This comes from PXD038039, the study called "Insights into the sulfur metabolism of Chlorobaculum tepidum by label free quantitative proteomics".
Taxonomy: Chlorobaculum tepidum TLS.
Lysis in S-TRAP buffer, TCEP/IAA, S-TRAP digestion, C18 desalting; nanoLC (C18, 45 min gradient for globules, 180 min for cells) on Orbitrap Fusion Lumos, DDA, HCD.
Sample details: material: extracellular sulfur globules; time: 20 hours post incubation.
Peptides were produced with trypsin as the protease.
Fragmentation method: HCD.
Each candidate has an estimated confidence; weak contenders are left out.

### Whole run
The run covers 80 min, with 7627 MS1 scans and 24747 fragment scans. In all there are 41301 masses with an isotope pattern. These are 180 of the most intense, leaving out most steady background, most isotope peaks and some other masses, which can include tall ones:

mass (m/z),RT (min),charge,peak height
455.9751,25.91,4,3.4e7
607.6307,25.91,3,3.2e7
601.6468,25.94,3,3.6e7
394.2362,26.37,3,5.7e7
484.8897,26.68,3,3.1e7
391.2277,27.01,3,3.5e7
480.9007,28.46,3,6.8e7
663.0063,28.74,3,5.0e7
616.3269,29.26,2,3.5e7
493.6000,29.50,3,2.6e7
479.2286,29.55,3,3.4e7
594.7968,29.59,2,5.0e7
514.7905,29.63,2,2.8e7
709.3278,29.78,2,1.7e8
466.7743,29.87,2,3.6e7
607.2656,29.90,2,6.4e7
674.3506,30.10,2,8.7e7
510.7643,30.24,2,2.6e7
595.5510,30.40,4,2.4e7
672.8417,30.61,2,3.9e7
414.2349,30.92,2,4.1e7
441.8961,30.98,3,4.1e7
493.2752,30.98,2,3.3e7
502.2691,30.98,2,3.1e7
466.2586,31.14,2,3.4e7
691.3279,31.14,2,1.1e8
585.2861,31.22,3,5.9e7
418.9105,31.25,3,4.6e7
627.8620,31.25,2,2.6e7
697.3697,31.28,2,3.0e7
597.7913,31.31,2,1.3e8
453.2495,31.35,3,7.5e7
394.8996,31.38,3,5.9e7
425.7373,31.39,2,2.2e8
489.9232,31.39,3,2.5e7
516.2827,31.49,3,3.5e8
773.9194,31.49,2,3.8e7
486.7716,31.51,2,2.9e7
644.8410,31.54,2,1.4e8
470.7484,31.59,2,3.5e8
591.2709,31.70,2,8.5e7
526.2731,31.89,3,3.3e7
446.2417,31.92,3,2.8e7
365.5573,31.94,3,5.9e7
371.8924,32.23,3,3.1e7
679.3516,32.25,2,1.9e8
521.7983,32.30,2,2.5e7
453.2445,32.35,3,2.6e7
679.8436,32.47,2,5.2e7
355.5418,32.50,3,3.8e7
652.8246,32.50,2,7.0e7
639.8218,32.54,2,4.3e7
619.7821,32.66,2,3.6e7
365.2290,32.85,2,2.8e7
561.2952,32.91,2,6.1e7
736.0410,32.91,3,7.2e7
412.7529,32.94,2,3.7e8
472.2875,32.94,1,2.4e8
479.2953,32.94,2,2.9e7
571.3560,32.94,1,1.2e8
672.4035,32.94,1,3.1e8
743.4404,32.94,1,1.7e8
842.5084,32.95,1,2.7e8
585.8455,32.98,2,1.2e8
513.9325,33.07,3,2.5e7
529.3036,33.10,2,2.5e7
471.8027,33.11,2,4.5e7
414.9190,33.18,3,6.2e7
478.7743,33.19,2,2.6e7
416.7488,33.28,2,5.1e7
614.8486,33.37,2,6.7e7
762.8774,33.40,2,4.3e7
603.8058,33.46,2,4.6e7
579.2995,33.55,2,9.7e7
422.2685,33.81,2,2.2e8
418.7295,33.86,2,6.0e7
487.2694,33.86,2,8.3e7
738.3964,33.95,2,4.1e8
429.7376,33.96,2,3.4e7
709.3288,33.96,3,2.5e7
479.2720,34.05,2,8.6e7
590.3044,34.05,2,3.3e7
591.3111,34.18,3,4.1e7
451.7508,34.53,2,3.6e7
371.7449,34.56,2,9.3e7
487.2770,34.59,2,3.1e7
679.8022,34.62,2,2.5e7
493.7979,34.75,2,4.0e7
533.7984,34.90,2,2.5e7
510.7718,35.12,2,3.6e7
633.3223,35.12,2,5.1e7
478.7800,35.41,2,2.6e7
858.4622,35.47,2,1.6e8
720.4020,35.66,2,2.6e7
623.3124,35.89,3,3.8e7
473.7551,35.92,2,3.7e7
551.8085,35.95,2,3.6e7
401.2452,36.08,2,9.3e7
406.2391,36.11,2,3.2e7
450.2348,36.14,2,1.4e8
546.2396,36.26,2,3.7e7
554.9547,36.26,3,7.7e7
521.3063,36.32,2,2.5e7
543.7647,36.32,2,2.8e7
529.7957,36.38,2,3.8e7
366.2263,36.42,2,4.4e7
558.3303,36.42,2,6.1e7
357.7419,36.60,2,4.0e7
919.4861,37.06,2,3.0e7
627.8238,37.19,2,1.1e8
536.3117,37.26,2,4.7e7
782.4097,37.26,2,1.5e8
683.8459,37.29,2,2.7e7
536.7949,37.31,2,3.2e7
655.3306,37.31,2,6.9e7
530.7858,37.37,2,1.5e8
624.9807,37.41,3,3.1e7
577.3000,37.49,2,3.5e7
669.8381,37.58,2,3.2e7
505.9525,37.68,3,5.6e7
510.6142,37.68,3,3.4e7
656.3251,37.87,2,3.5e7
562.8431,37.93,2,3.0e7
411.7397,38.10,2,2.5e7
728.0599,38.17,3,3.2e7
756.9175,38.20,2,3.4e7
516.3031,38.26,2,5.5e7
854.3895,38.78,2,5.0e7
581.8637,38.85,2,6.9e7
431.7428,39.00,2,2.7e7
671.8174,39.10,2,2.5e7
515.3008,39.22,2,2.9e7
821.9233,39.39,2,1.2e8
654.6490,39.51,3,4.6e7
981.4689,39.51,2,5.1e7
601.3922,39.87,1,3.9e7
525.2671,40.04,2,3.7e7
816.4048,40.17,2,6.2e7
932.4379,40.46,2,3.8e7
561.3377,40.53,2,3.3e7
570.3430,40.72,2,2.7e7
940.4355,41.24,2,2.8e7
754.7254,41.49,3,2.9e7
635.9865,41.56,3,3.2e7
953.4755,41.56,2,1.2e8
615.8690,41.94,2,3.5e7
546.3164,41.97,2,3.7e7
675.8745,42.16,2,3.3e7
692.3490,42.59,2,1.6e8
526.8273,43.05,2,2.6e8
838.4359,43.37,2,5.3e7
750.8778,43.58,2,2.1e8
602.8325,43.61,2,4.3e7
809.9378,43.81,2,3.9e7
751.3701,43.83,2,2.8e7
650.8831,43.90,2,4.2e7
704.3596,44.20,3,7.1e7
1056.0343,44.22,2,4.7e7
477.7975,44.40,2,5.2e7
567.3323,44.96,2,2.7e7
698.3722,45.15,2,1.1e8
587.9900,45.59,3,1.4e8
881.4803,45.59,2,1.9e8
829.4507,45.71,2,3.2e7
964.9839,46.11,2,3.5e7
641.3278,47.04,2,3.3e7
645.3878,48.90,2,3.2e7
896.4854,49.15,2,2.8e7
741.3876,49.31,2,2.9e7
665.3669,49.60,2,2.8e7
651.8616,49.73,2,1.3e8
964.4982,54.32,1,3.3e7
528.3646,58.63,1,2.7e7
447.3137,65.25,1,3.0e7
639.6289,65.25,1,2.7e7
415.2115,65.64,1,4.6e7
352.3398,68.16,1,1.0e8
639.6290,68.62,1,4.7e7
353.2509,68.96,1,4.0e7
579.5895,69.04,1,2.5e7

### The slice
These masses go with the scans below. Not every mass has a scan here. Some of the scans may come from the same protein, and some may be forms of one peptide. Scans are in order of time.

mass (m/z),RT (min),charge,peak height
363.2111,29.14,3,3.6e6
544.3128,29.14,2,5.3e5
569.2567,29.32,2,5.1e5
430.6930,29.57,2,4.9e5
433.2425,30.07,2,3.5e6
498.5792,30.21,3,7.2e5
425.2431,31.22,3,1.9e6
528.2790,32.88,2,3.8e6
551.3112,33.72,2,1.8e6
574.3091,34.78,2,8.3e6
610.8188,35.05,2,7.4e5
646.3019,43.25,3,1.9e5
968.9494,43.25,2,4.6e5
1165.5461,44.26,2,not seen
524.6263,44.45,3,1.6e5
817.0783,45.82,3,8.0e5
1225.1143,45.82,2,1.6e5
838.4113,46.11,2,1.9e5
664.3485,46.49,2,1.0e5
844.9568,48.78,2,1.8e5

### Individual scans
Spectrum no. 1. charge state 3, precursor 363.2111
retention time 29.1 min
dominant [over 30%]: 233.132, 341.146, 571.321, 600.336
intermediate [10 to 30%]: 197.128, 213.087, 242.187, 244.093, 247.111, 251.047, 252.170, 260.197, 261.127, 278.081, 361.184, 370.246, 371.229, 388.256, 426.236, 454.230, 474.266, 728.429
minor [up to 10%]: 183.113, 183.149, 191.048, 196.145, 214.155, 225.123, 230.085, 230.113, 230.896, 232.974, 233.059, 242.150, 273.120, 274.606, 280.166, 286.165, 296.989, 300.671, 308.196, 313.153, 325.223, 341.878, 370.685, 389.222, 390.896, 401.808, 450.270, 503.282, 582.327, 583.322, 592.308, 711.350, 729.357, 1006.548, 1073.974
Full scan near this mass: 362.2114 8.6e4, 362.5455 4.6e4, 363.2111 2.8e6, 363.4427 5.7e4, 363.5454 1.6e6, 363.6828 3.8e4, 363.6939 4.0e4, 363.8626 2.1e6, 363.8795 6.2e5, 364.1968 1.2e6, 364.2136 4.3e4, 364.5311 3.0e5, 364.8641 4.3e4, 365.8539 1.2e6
Possible identities:
* VM[Oxidation]LKPDQIK | firm
Fragment annotation: 600.336 -> y5; 341.146 -> internal PDQ; 388.256 -> y3; 371.229 -> y3-NH3; 454.230 -> internal PDQI; 728.429 -> y6; 242.187 -> y2-H2O; 260.197 -> y2; 370.246 -> y3-H2O; 247.111 -> b2; 503.282 -> y4; 582.327 -> y5-H2O; 341.878 -> precursor-CH4SO^3; 183.113 -> b2-CH4SO; 300.671 -> y5^2; 389.222 -> internal M[Oxidation]LK

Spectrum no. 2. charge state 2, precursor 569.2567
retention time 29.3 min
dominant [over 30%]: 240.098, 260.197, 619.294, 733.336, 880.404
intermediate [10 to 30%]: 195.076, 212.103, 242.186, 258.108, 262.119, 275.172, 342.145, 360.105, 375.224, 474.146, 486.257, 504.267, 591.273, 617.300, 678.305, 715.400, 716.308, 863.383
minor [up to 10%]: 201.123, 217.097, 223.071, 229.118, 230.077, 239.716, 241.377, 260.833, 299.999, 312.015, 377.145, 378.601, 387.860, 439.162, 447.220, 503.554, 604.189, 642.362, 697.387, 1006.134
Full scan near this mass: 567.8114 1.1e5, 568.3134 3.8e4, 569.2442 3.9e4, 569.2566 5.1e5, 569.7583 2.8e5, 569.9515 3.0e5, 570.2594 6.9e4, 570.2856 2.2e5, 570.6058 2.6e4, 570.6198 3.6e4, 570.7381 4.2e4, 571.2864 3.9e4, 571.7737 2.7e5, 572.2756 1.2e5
Possible identities:
* EQFNDEDLK | firm
Fragment annotation: 880.404 -> y7; 240.098 -> b2-H2O; 733.336 -> y6; 260.197 -> y2; 619.294 -> y5; 375.224 -> y3; 504.267 -> y4; 258.108 -> b2; 474.146 -> internal NDED; 716.308 -> y6-NH3; 262.119 -> internal FN; 863.383 -> y7-NH3; 486.257 -> y4-H2O; 360.105 -> internal DED; 242.186 -> y2-H2O; 201.123 -> internal DL-CO; 229.118 -> internal DL; 377.145 -> internal FND; 230.077 -> internal ND

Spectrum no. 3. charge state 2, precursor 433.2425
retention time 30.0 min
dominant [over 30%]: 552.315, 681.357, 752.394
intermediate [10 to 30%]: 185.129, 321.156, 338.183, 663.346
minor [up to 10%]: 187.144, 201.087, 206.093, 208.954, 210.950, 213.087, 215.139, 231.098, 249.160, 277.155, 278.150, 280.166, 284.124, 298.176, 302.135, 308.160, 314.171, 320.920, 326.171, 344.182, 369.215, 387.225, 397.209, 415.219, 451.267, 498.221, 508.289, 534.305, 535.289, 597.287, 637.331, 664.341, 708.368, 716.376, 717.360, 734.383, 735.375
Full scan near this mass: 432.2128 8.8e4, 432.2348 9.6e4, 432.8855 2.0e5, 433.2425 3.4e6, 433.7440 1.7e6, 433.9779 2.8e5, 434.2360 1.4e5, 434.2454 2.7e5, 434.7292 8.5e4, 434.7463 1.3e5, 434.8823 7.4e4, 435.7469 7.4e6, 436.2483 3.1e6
Possible identities:
* IAETIYR | firm
Fragment annotation: 752.394 -> y6; 681.357 -> y5; 552.315 -> y4; 185.129 -> b2; 321.156 -> y2-NH3; 663.346 -> y5-H2O; 338.183 -> y2; 451.267 -> y3; 734.383 -> y6-H2O; 302.135 -> internal AET; 201.087 -> internal AE; 284.124 -> internal AET-H2O; 326.171 -> internal ETI-H2O; 213.087 -> internal ET-H2O; 397.209 -> b4-H2O; 187.144 -> internal TI-CO; 231.098 -> internal ET; 735.375 -> y6-NH3; 215.139 -> internal TI; 535.289 -> y4-NH3; 344.182 -> internal ETI; 249.160 -> internal IY-CO; 415.219 -> b4; 534.305 -> y4-H2O; 314.171 -> b3; 277.155 -> internal IY; 387.225 -> a4

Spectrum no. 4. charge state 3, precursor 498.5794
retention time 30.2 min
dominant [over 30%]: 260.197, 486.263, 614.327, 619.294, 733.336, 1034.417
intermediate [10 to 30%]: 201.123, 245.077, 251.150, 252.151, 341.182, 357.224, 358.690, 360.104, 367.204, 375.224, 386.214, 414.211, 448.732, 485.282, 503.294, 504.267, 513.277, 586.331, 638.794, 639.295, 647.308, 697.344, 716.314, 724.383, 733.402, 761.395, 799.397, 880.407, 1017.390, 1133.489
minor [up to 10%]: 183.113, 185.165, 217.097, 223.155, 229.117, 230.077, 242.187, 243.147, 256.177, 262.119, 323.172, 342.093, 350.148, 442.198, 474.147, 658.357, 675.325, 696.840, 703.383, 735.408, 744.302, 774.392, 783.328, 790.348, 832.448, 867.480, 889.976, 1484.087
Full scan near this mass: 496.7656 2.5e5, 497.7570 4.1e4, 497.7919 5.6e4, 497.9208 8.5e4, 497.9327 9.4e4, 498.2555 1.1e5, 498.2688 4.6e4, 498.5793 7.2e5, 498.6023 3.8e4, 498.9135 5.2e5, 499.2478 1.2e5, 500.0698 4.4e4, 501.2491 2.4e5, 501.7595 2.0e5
Against scan 2, this peptide measures about 356.22 Da heavier. Shared peaks include scan 2's y2, y3, y4, y5, y6 and y7. Shifted by that mass: that scan's b2 to 614.327 (b5 here).
Possible identities:
* TVREQFNDEDLK | firm
Fragment annotation: 614.327 -> b5; 260.197 -> y2; 733.336 -> y6; 619.294 -> y5; 486.263 -> b4; 647.308 -> y10^2; 201.123 -> b2; 360.104 -> internal DED; 504.267 -> y4; 586.331 -> a5; 716.314 -> y6-NH3; 733.402 -> a6; 761.395 -> b6; 375.224 -> y3; 245.077 -> internal DE; 414.211 -> internal REQ; 357.224 -> b3; 639.295 -> y10-NH3^2+i; 880.407 -> y7; 638.794 -> y10-NH3^2; 513.277 -> internal VREQ; 697.344 -> y11^2+i; 474.147 -> internal NDED; 242.187 -> y2-H2O; 342.093 -> internal DED-H2O; 696.840 -> y11^2; 256.177 -> internal VR; 183.113 -> b2-H2O; 229.117 -> internal DL; 230.077 -> internal ND; 262.119 -> internal FN

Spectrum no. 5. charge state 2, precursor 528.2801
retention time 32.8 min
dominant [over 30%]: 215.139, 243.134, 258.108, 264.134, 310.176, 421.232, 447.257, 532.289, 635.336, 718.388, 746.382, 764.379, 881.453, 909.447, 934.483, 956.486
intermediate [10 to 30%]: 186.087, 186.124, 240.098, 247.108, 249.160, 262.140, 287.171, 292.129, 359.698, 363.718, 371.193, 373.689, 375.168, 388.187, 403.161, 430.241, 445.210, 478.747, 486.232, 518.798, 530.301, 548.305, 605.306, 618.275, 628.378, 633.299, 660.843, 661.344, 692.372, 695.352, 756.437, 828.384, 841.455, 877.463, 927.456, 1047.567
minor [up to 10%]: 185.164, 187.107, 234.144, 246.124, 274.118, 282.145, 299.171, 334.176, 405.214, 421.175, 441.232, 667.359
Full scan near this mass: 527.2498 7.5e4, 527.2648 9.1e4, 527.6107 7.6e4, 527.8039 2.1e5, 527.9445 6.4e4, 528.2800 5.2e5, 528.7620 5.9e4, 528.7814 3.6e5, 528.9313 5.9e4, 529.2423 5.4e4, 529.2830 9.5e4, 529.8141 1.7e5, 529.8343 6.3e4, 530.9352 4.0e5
Possible identities:
* VDDRFLYK | firm
Fragment annotation: 421.232 -> y6^2; 746.382 -> b6; 909.447 -> b7; 718.388 -> a6; 881.453 -> a7; 310.176 -> y2; 956.486 -> y7; 532.289 -> internal DRFL; 633.299 -> b5; 478.747 -> y7^2; 841.455 -> y6; 486.232 -> b4; 363.718 -> y5^2; 605.306 -> a5; 187.107 -> a2
Likely co-fragmented peptide: IEQYLGIESTGKDK [z=3] - 243.134 -> b2; 262.140 -> y2; 371.193 -> b3; 447.257 -> y4; 548.305 -> y5; 635.336 -> y6; 764.379 -> y7; 877.463 -> y8; 934.483 -> y9; 1047.567 -> y10

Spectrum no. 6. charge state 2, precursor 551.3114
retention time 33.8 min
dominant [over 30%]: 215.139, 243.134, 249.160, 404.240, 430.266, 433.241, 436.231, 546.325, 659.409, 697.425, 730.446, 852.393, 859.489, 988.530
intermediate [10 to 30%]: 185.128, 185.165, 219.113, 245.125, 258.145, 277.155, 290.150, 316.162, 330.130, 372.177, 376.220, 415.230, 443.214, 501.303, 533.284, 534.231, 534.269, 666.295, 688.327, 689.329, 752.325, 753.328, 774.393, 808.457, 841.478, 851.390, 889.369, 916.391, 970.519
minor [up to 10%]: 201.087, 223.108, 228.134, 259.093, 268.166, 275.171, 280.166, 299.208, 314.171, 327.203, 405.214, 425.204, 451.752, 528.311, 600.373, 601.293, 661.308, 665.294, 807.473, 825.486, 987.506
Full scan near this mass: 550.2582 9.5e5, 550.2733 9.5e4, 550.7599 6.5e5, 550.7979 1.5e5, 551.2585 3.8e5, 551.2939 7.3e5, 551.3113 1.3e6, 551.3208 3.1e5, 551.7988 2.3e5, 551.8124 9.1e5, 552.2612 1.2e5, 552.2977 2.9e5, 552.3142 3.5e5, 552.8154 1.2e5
Possible identities:
* IEEALLGTQK | firm
Fragment annotation: 859.489 -> y8; 215.139 -> a2; 243.134 -> b2; 988.530 -> y9; 546.325 -> y5; 433.241 -> y4; 730.446 -> y7; 659.409 -> y6; 841.478 -> y8-H2O; 185.128 -> internal AL; 970.519 -> y9-H2O; 376.220 -> y3; 415.230 -> y4-H2O; 372.177 -> b3; 330.130 -> internal EEA; 443.214 -> b4; 258.145 -> y2-NH3; 275.171 -> y2; 201.087 -> internal EA; 528.311 -> y5-H2O; 314.171 -> internal EAL; 259.093 -> internal EE; 425.204 -> b4-H2O
Likely co-fragmented peptide: YLQPVAPSVK [z=2] - 277.155 -> b2; 405.214 -> b3; 430.266 -> y4; 501.303 -> y5; 600.373 -> y6; 697.425 -> y7; 825.486 -> y8

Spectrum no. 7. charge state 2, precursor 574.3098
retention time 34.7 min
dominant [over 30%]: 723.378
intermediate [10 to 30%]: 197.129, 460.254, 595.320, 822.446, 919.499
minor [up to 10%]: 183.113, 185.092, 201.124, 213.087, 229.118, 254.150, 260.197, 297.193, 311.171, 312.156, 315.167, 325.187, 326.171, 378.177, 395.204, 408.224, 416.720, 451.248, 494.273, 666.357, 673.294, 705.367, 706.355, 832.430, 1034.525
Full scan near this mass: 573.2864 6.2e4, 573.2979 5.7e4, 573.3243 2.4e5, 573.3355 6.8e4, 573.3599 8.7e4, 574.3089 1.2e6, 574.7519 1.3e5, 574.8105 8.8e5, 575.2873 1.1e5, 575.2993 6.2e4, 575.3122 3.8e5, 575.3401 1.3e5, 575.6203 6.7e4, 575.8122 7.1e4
Possible identities:
* IDPVGATVGYR | firm
Fragment annotation: 723.378 -> y7; 919.499 -> y9; 822.446 -> y8; 460.254 -> y9^2; 595.320 -> y5; 197.129 -> internal PV; 666.357 -> y6; 201.124 -> a2; 229.118 -> b2; 395.204 -> y3; 1034.525 -> y10; 494.273 -> y4; 254.150 -> internal PVG; 325.187 -> internal PVGA; 326.171 -> b3; 705.367 -> y7-H2O; 312.156 -> internal DPV; 213.087 -> internal DP; 451.248 -> y9-H2O^2; 378.177 -> y3-NH3; 185.092 -> internal DP-CO; 706.355 -> y7-NH3

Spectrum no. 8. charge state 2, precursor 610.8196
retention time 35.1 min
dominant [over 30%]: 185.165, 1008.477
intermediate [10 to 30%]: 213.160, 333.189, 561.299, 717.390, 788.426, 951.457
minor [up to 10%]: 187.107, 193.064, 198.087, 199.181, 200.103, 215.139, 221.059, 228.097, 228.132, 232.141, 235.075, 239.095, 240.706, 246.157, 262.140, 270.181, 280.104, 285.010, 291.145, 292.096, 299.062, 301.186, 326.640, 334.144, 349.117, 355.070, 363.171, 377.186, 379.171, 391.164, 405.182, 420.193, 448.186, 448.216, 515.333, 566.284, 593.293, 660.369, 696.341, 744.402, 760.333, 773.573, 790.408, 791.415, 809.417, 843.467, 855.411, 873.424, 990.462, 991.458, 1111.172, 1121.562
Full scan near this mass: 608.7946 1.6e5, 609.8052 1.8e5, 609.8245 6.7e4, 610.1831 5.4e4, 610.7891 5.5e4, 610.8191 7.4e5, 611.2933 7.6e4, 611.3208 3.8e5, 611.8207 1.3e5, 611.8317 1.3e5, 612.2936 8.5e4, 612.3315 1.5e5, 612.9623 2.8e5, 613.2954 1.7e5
Possible identities:
* VIGM[Dioxidation]AGVLDSAR | good
Fragment annotation: 1008.477 -> y10; 185.165 -> a2; 717.390 -> y7; 788.426 -> y8; 333.189 -> y3; 213.160 -> b2; 561.299 -> y5; 951.457 -> y9; 221.059 -> internal GM[Dioxidation]; 1121.562 -> y11; 270.181 -> b3; 334.144 -> internal IGM[Dioxidation]; 448.216 -> y4; 660.369 -> y6; 991.458 -> y10-NH3; 292.096 -> internal GM[Dioxidation]A; 405.182 -> internal IGM[Dioxidation]A; 391.164 -> internal M[Dioxidation]AGV; 990.462 -> y10-H2O; 349.117 -> internal GM[Dioxidation]AG; 193.064 -> internal GM[Dioxidation]-CO; 246.157 -> y2; 235.075 -> internal M[Dioxidation]A; 228.132 -> internal AGV

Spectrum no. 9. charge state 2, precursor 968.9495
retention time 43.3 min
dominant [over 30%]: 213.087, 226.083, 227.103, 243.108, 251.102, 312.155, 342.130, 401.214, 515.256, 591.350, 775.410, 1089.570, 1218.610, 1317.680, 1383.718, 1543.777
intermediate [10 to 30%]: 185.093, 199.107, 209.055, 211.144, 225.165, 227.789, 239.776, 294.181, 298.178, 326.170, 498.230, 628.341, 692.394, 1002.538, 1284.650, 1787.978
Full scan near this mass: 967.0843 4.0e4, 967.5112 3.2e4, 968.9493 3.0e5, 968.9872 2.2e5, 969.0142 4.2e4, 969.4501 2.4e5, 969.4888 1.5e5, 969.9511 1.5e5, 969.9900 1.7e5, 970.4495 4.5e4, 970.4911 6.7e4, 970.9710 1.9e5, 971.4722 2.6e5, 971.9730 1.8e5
Possible identities:
* DYDPEVESNIFINPER | firm
Fragment annotation: 1218.610 -> y10; 1089.570 -> y9; 227.103 -> internal PE; 213.087 -> internal DP; 401.214 -> y3; 515.256 -> y4; 775.410 -> y6; 251.102 -> a2; 1317.680 -> y11; 1543.777 -> y13; 342.130 -> internal DPE; 326.170 -> internal PEV; 1002.538 -> y8; 199.107 -> internal PE-CO; 628.341 -> y5; 498.230 -> y4-NH3; 185.093 -> internal DP-CO

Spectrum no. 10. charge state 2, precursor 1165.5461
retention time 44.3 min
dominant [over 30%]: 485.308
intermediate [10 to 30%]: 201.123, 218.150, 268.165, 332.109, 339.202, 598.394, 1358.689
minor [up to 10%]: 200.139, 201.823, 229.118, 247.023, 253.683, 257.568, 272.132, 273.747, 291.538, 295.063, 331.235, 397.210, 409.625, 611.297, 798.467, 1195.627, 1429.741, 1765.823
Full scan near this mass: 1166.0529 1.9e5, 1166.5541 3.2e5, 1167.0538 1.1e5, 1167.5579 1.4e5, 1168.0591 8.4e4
Possible identities: not identified

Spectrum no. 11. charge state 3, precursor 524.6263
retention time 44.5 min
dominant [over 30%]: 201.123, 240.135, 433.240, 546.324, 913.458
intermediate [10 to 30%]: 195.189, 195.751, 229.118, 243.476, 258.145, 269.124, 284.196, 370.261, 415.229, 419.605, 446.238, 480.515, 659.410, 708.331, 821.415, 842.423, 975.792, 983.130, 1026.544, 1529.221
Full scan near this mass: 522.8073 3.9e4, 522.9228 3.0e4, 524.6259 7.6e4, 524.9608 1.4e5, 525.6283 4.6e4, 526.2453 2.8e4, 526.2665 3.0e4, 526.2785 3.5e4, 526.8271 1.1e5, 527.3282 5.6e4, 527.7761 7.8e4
Compared with scan 6, the neutral mass is about 470.25 Da heavier. Recurring here: scan 6's y4, y5 and y6. Moved by the same mass: scan 6's b3 to 842.423 (b8 here), b4 to 913.458 (b9 here).
Possible identities:
* GGVEKIEEALLGTQK | good
Fragment annotation: 433.240 -> y4; 546.324 -> y5; 913.458 -> b9; 201.123 -> internal VE-CO; 1026.544 -> b10; 258.145 -> y2-NH3; 842.423 -> b8; 229.118 -> internal VE; 415.229 -> y4-H2O; 284.196 -> internal LLG; 659.410 -> y6

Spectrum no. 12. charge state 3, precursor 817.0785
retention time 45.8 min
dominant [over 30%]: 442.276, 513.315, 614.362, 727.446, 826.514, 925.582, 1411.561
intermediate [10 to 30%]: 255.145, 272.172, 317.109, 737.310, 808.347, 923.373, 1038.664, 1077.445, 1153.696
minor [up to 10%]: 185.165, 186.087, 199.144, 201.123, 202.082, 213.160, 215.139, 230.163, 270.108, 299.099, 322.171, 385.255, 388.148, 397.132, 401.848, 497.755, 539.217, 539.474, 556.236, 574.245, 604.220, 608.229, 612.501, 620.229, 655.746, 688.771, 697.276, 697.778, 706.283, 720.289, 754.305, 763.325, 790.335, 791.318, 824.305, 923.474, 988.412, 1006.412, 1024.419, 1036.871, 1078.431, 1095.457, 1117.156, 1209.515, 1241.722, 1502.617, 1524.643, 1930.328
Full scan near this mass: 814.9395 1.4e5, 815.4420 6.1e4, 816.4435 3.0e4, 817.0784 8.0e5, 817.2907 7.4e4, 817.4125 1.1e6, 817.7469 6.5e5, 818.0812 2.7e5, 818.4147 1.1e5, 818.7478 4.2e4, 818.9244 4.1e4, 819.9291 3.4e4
Possible identities:
* VTGSNDYADTANSDIVVITAGLPR | firm
Fragment annotation: 826.514 -> y8; 727.446 -> y7; 614.362 -> y6; 925.582 -> y9; 442.276 -> y4; 513.315 -> y5; 1411.561 -> b14; 255.145 -> y2-NH3; 272.172 -> y2; 1038.664 -> y10; 737.310 -> b7; 808.347 -> b8; 923.373 -> b9; 1077.445 -> b11-H2O; 317.109 -> internal SND; 1153.696 -> y11; 185.165 -> internal IV-CO; 1095.457 -> b11; 201.123 -> b2; 1024.419 -> b10; 1006.412 -> b10-H2O; 199.144 -> internal VV; 202.082 -> internal SN; 388.148 -> internal ANSD; 385.255 -> y3; 790.335 -> b8-H2O; 299.099 -> internal SND-H2O; 1524.643 -> b15; 720.289 -> b7-NH3; 574.245 -> b6; 791.318 -> b8-NH3; 556.236 -> b6-H2O; 213.160 -> internal IV; 1078.431 -> b11-NH3; 186.087 -> internal AN; 215.139 -> internal IT

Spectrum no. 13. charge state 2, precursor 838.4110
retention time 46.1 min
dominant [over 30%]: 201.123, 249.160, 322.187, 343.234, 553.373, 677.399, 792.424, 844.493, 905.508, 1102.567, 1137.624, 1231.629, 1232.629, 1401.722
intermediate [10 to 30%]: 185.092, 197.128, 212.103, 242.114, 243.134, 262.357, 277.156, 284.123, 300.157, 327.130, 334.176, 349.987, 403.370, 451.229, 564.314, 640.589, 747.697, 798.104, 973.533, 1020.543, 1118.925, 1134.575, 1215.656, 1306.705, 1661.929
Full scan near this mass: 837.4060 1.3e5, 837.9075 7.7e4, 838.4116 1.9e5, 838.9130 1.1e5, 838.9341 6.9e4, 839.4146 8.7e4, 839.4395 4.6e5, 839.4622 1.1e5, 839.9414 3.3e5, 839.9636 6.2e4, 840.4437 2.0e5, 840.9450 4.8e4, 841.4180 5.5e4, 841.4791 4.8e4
Possible identities:
* SLEDPNDIDIIEFR | firm
Fragment annotation: 1232.629 -> y10+i; 1231.629 -> y10; 201.123 -> b2; 792.424 -> y6; 677.399 -> y5; 322.187 -> y2; 905.508 -> y7; 327.130 -> internal DPN; 451.229 -> y3; 1020.543 -> y8; 1134.575 -> y9; 564.314 -> y4

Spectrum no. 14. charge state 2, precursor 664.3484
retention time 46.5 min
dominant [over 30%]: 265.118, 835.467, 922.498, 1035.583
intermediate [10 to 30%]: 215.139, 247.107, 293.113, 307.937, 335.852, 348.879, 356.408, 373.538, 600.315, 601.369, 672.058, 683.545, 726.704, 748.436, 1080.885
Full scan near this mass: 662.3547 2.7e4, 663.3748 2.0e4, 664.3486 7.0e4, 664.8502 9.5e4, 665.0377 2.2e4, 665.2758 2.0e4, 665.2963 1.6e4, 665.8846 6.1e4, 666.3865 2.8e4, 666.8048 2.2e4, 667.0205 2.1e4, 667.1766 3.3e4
Possible identities:
* EYLSSFELALR | firm
Fragment annotation: 922.498 -> y8; 265.118 -> a2; 1035.583 -> y9; 835.467 -> y7; 601.369 -> y5; 293.113 -> b2; 748.436 -> y6

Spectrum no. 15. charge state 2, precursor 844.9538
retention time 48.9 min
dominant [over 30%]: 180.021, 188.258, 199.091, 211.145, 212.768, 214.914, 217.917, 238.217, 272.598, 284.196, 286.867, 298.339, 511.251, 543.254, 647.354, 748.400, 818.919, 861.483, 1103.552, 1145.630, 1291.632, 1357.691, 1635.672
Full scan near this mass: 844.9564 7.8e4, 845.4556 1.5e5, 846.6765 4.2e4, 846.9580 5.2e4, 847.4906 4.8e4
Possible identities:
* FIAPDNGLLTPVFER | good
Fragment annotation: 647.354 -> y5; 1145.630 -> y10; 748.400 -> y6; 284.196 -> internal GLL; 861.483 -> y7

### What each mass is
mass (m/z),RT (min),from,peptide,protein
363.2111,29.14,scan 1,VM[Oxidation]LKPDQIK,nusA
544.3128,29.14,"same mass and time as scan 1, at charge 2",VM[Oxidation]LKPDQIK,nusA
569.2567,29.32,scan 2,EQFNDEDLK,nusA
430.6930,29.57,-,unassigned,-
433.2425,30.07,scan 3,IAETIYR,nusA
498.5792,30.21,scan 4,TVREQFNDEDLK,nusA
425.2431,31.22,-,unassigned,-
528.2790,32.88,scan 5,VDDRFLYK,nusA
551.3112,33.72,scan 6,IEEALLGTQK,nusA
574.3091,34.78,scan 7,IDPVGATVGYR,nusA
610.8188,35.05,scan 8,VIGM[Dioxidation]AGVLDSAR,mdh
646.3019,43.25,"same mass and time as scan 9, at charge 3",DYDPEVESNIFINPER,nusA
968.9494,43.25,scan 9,DYDPEVESNIFINPER,nusA
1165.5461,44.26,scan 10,unassigned,-
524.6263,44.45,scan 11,GGVEKIEEALLGTQK,nusA
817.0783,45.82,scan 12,VTGSNDYADTANSDIVVITAGLPR,mdh
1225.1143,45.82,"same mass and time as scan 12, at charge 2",VTGSNDYADTANSDIVVITAGLPR,mdh
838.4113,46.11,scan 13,SLEDPNDIDIIEFR,nusA
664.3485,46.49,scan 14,EYLSSFELALR,pdaD
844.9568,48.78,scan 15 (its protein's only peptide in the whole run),FIAPDNGLLTPVFER,SAM-dependent chlorinase/fluorinase (Q8KC75) (rests on one peptide)

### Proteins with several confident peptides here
- Scans 1, 2, 3, 4, 5, 6, 7, 9, 11 and 13: 10 peptides of Transcription termination/antitermination protein NusA (nusA, Q8KFT2). These scans cover residues 59-74, 244-251, 289-299, 353-361, 392-405, 430-444 and 476-494 of its 521 residues.
- Scans 8 and 12: 2 peptides of Malate dehydrogenase (mdh, P80039). These scans cover residues 58-81 and 139-150 of its 310 residues.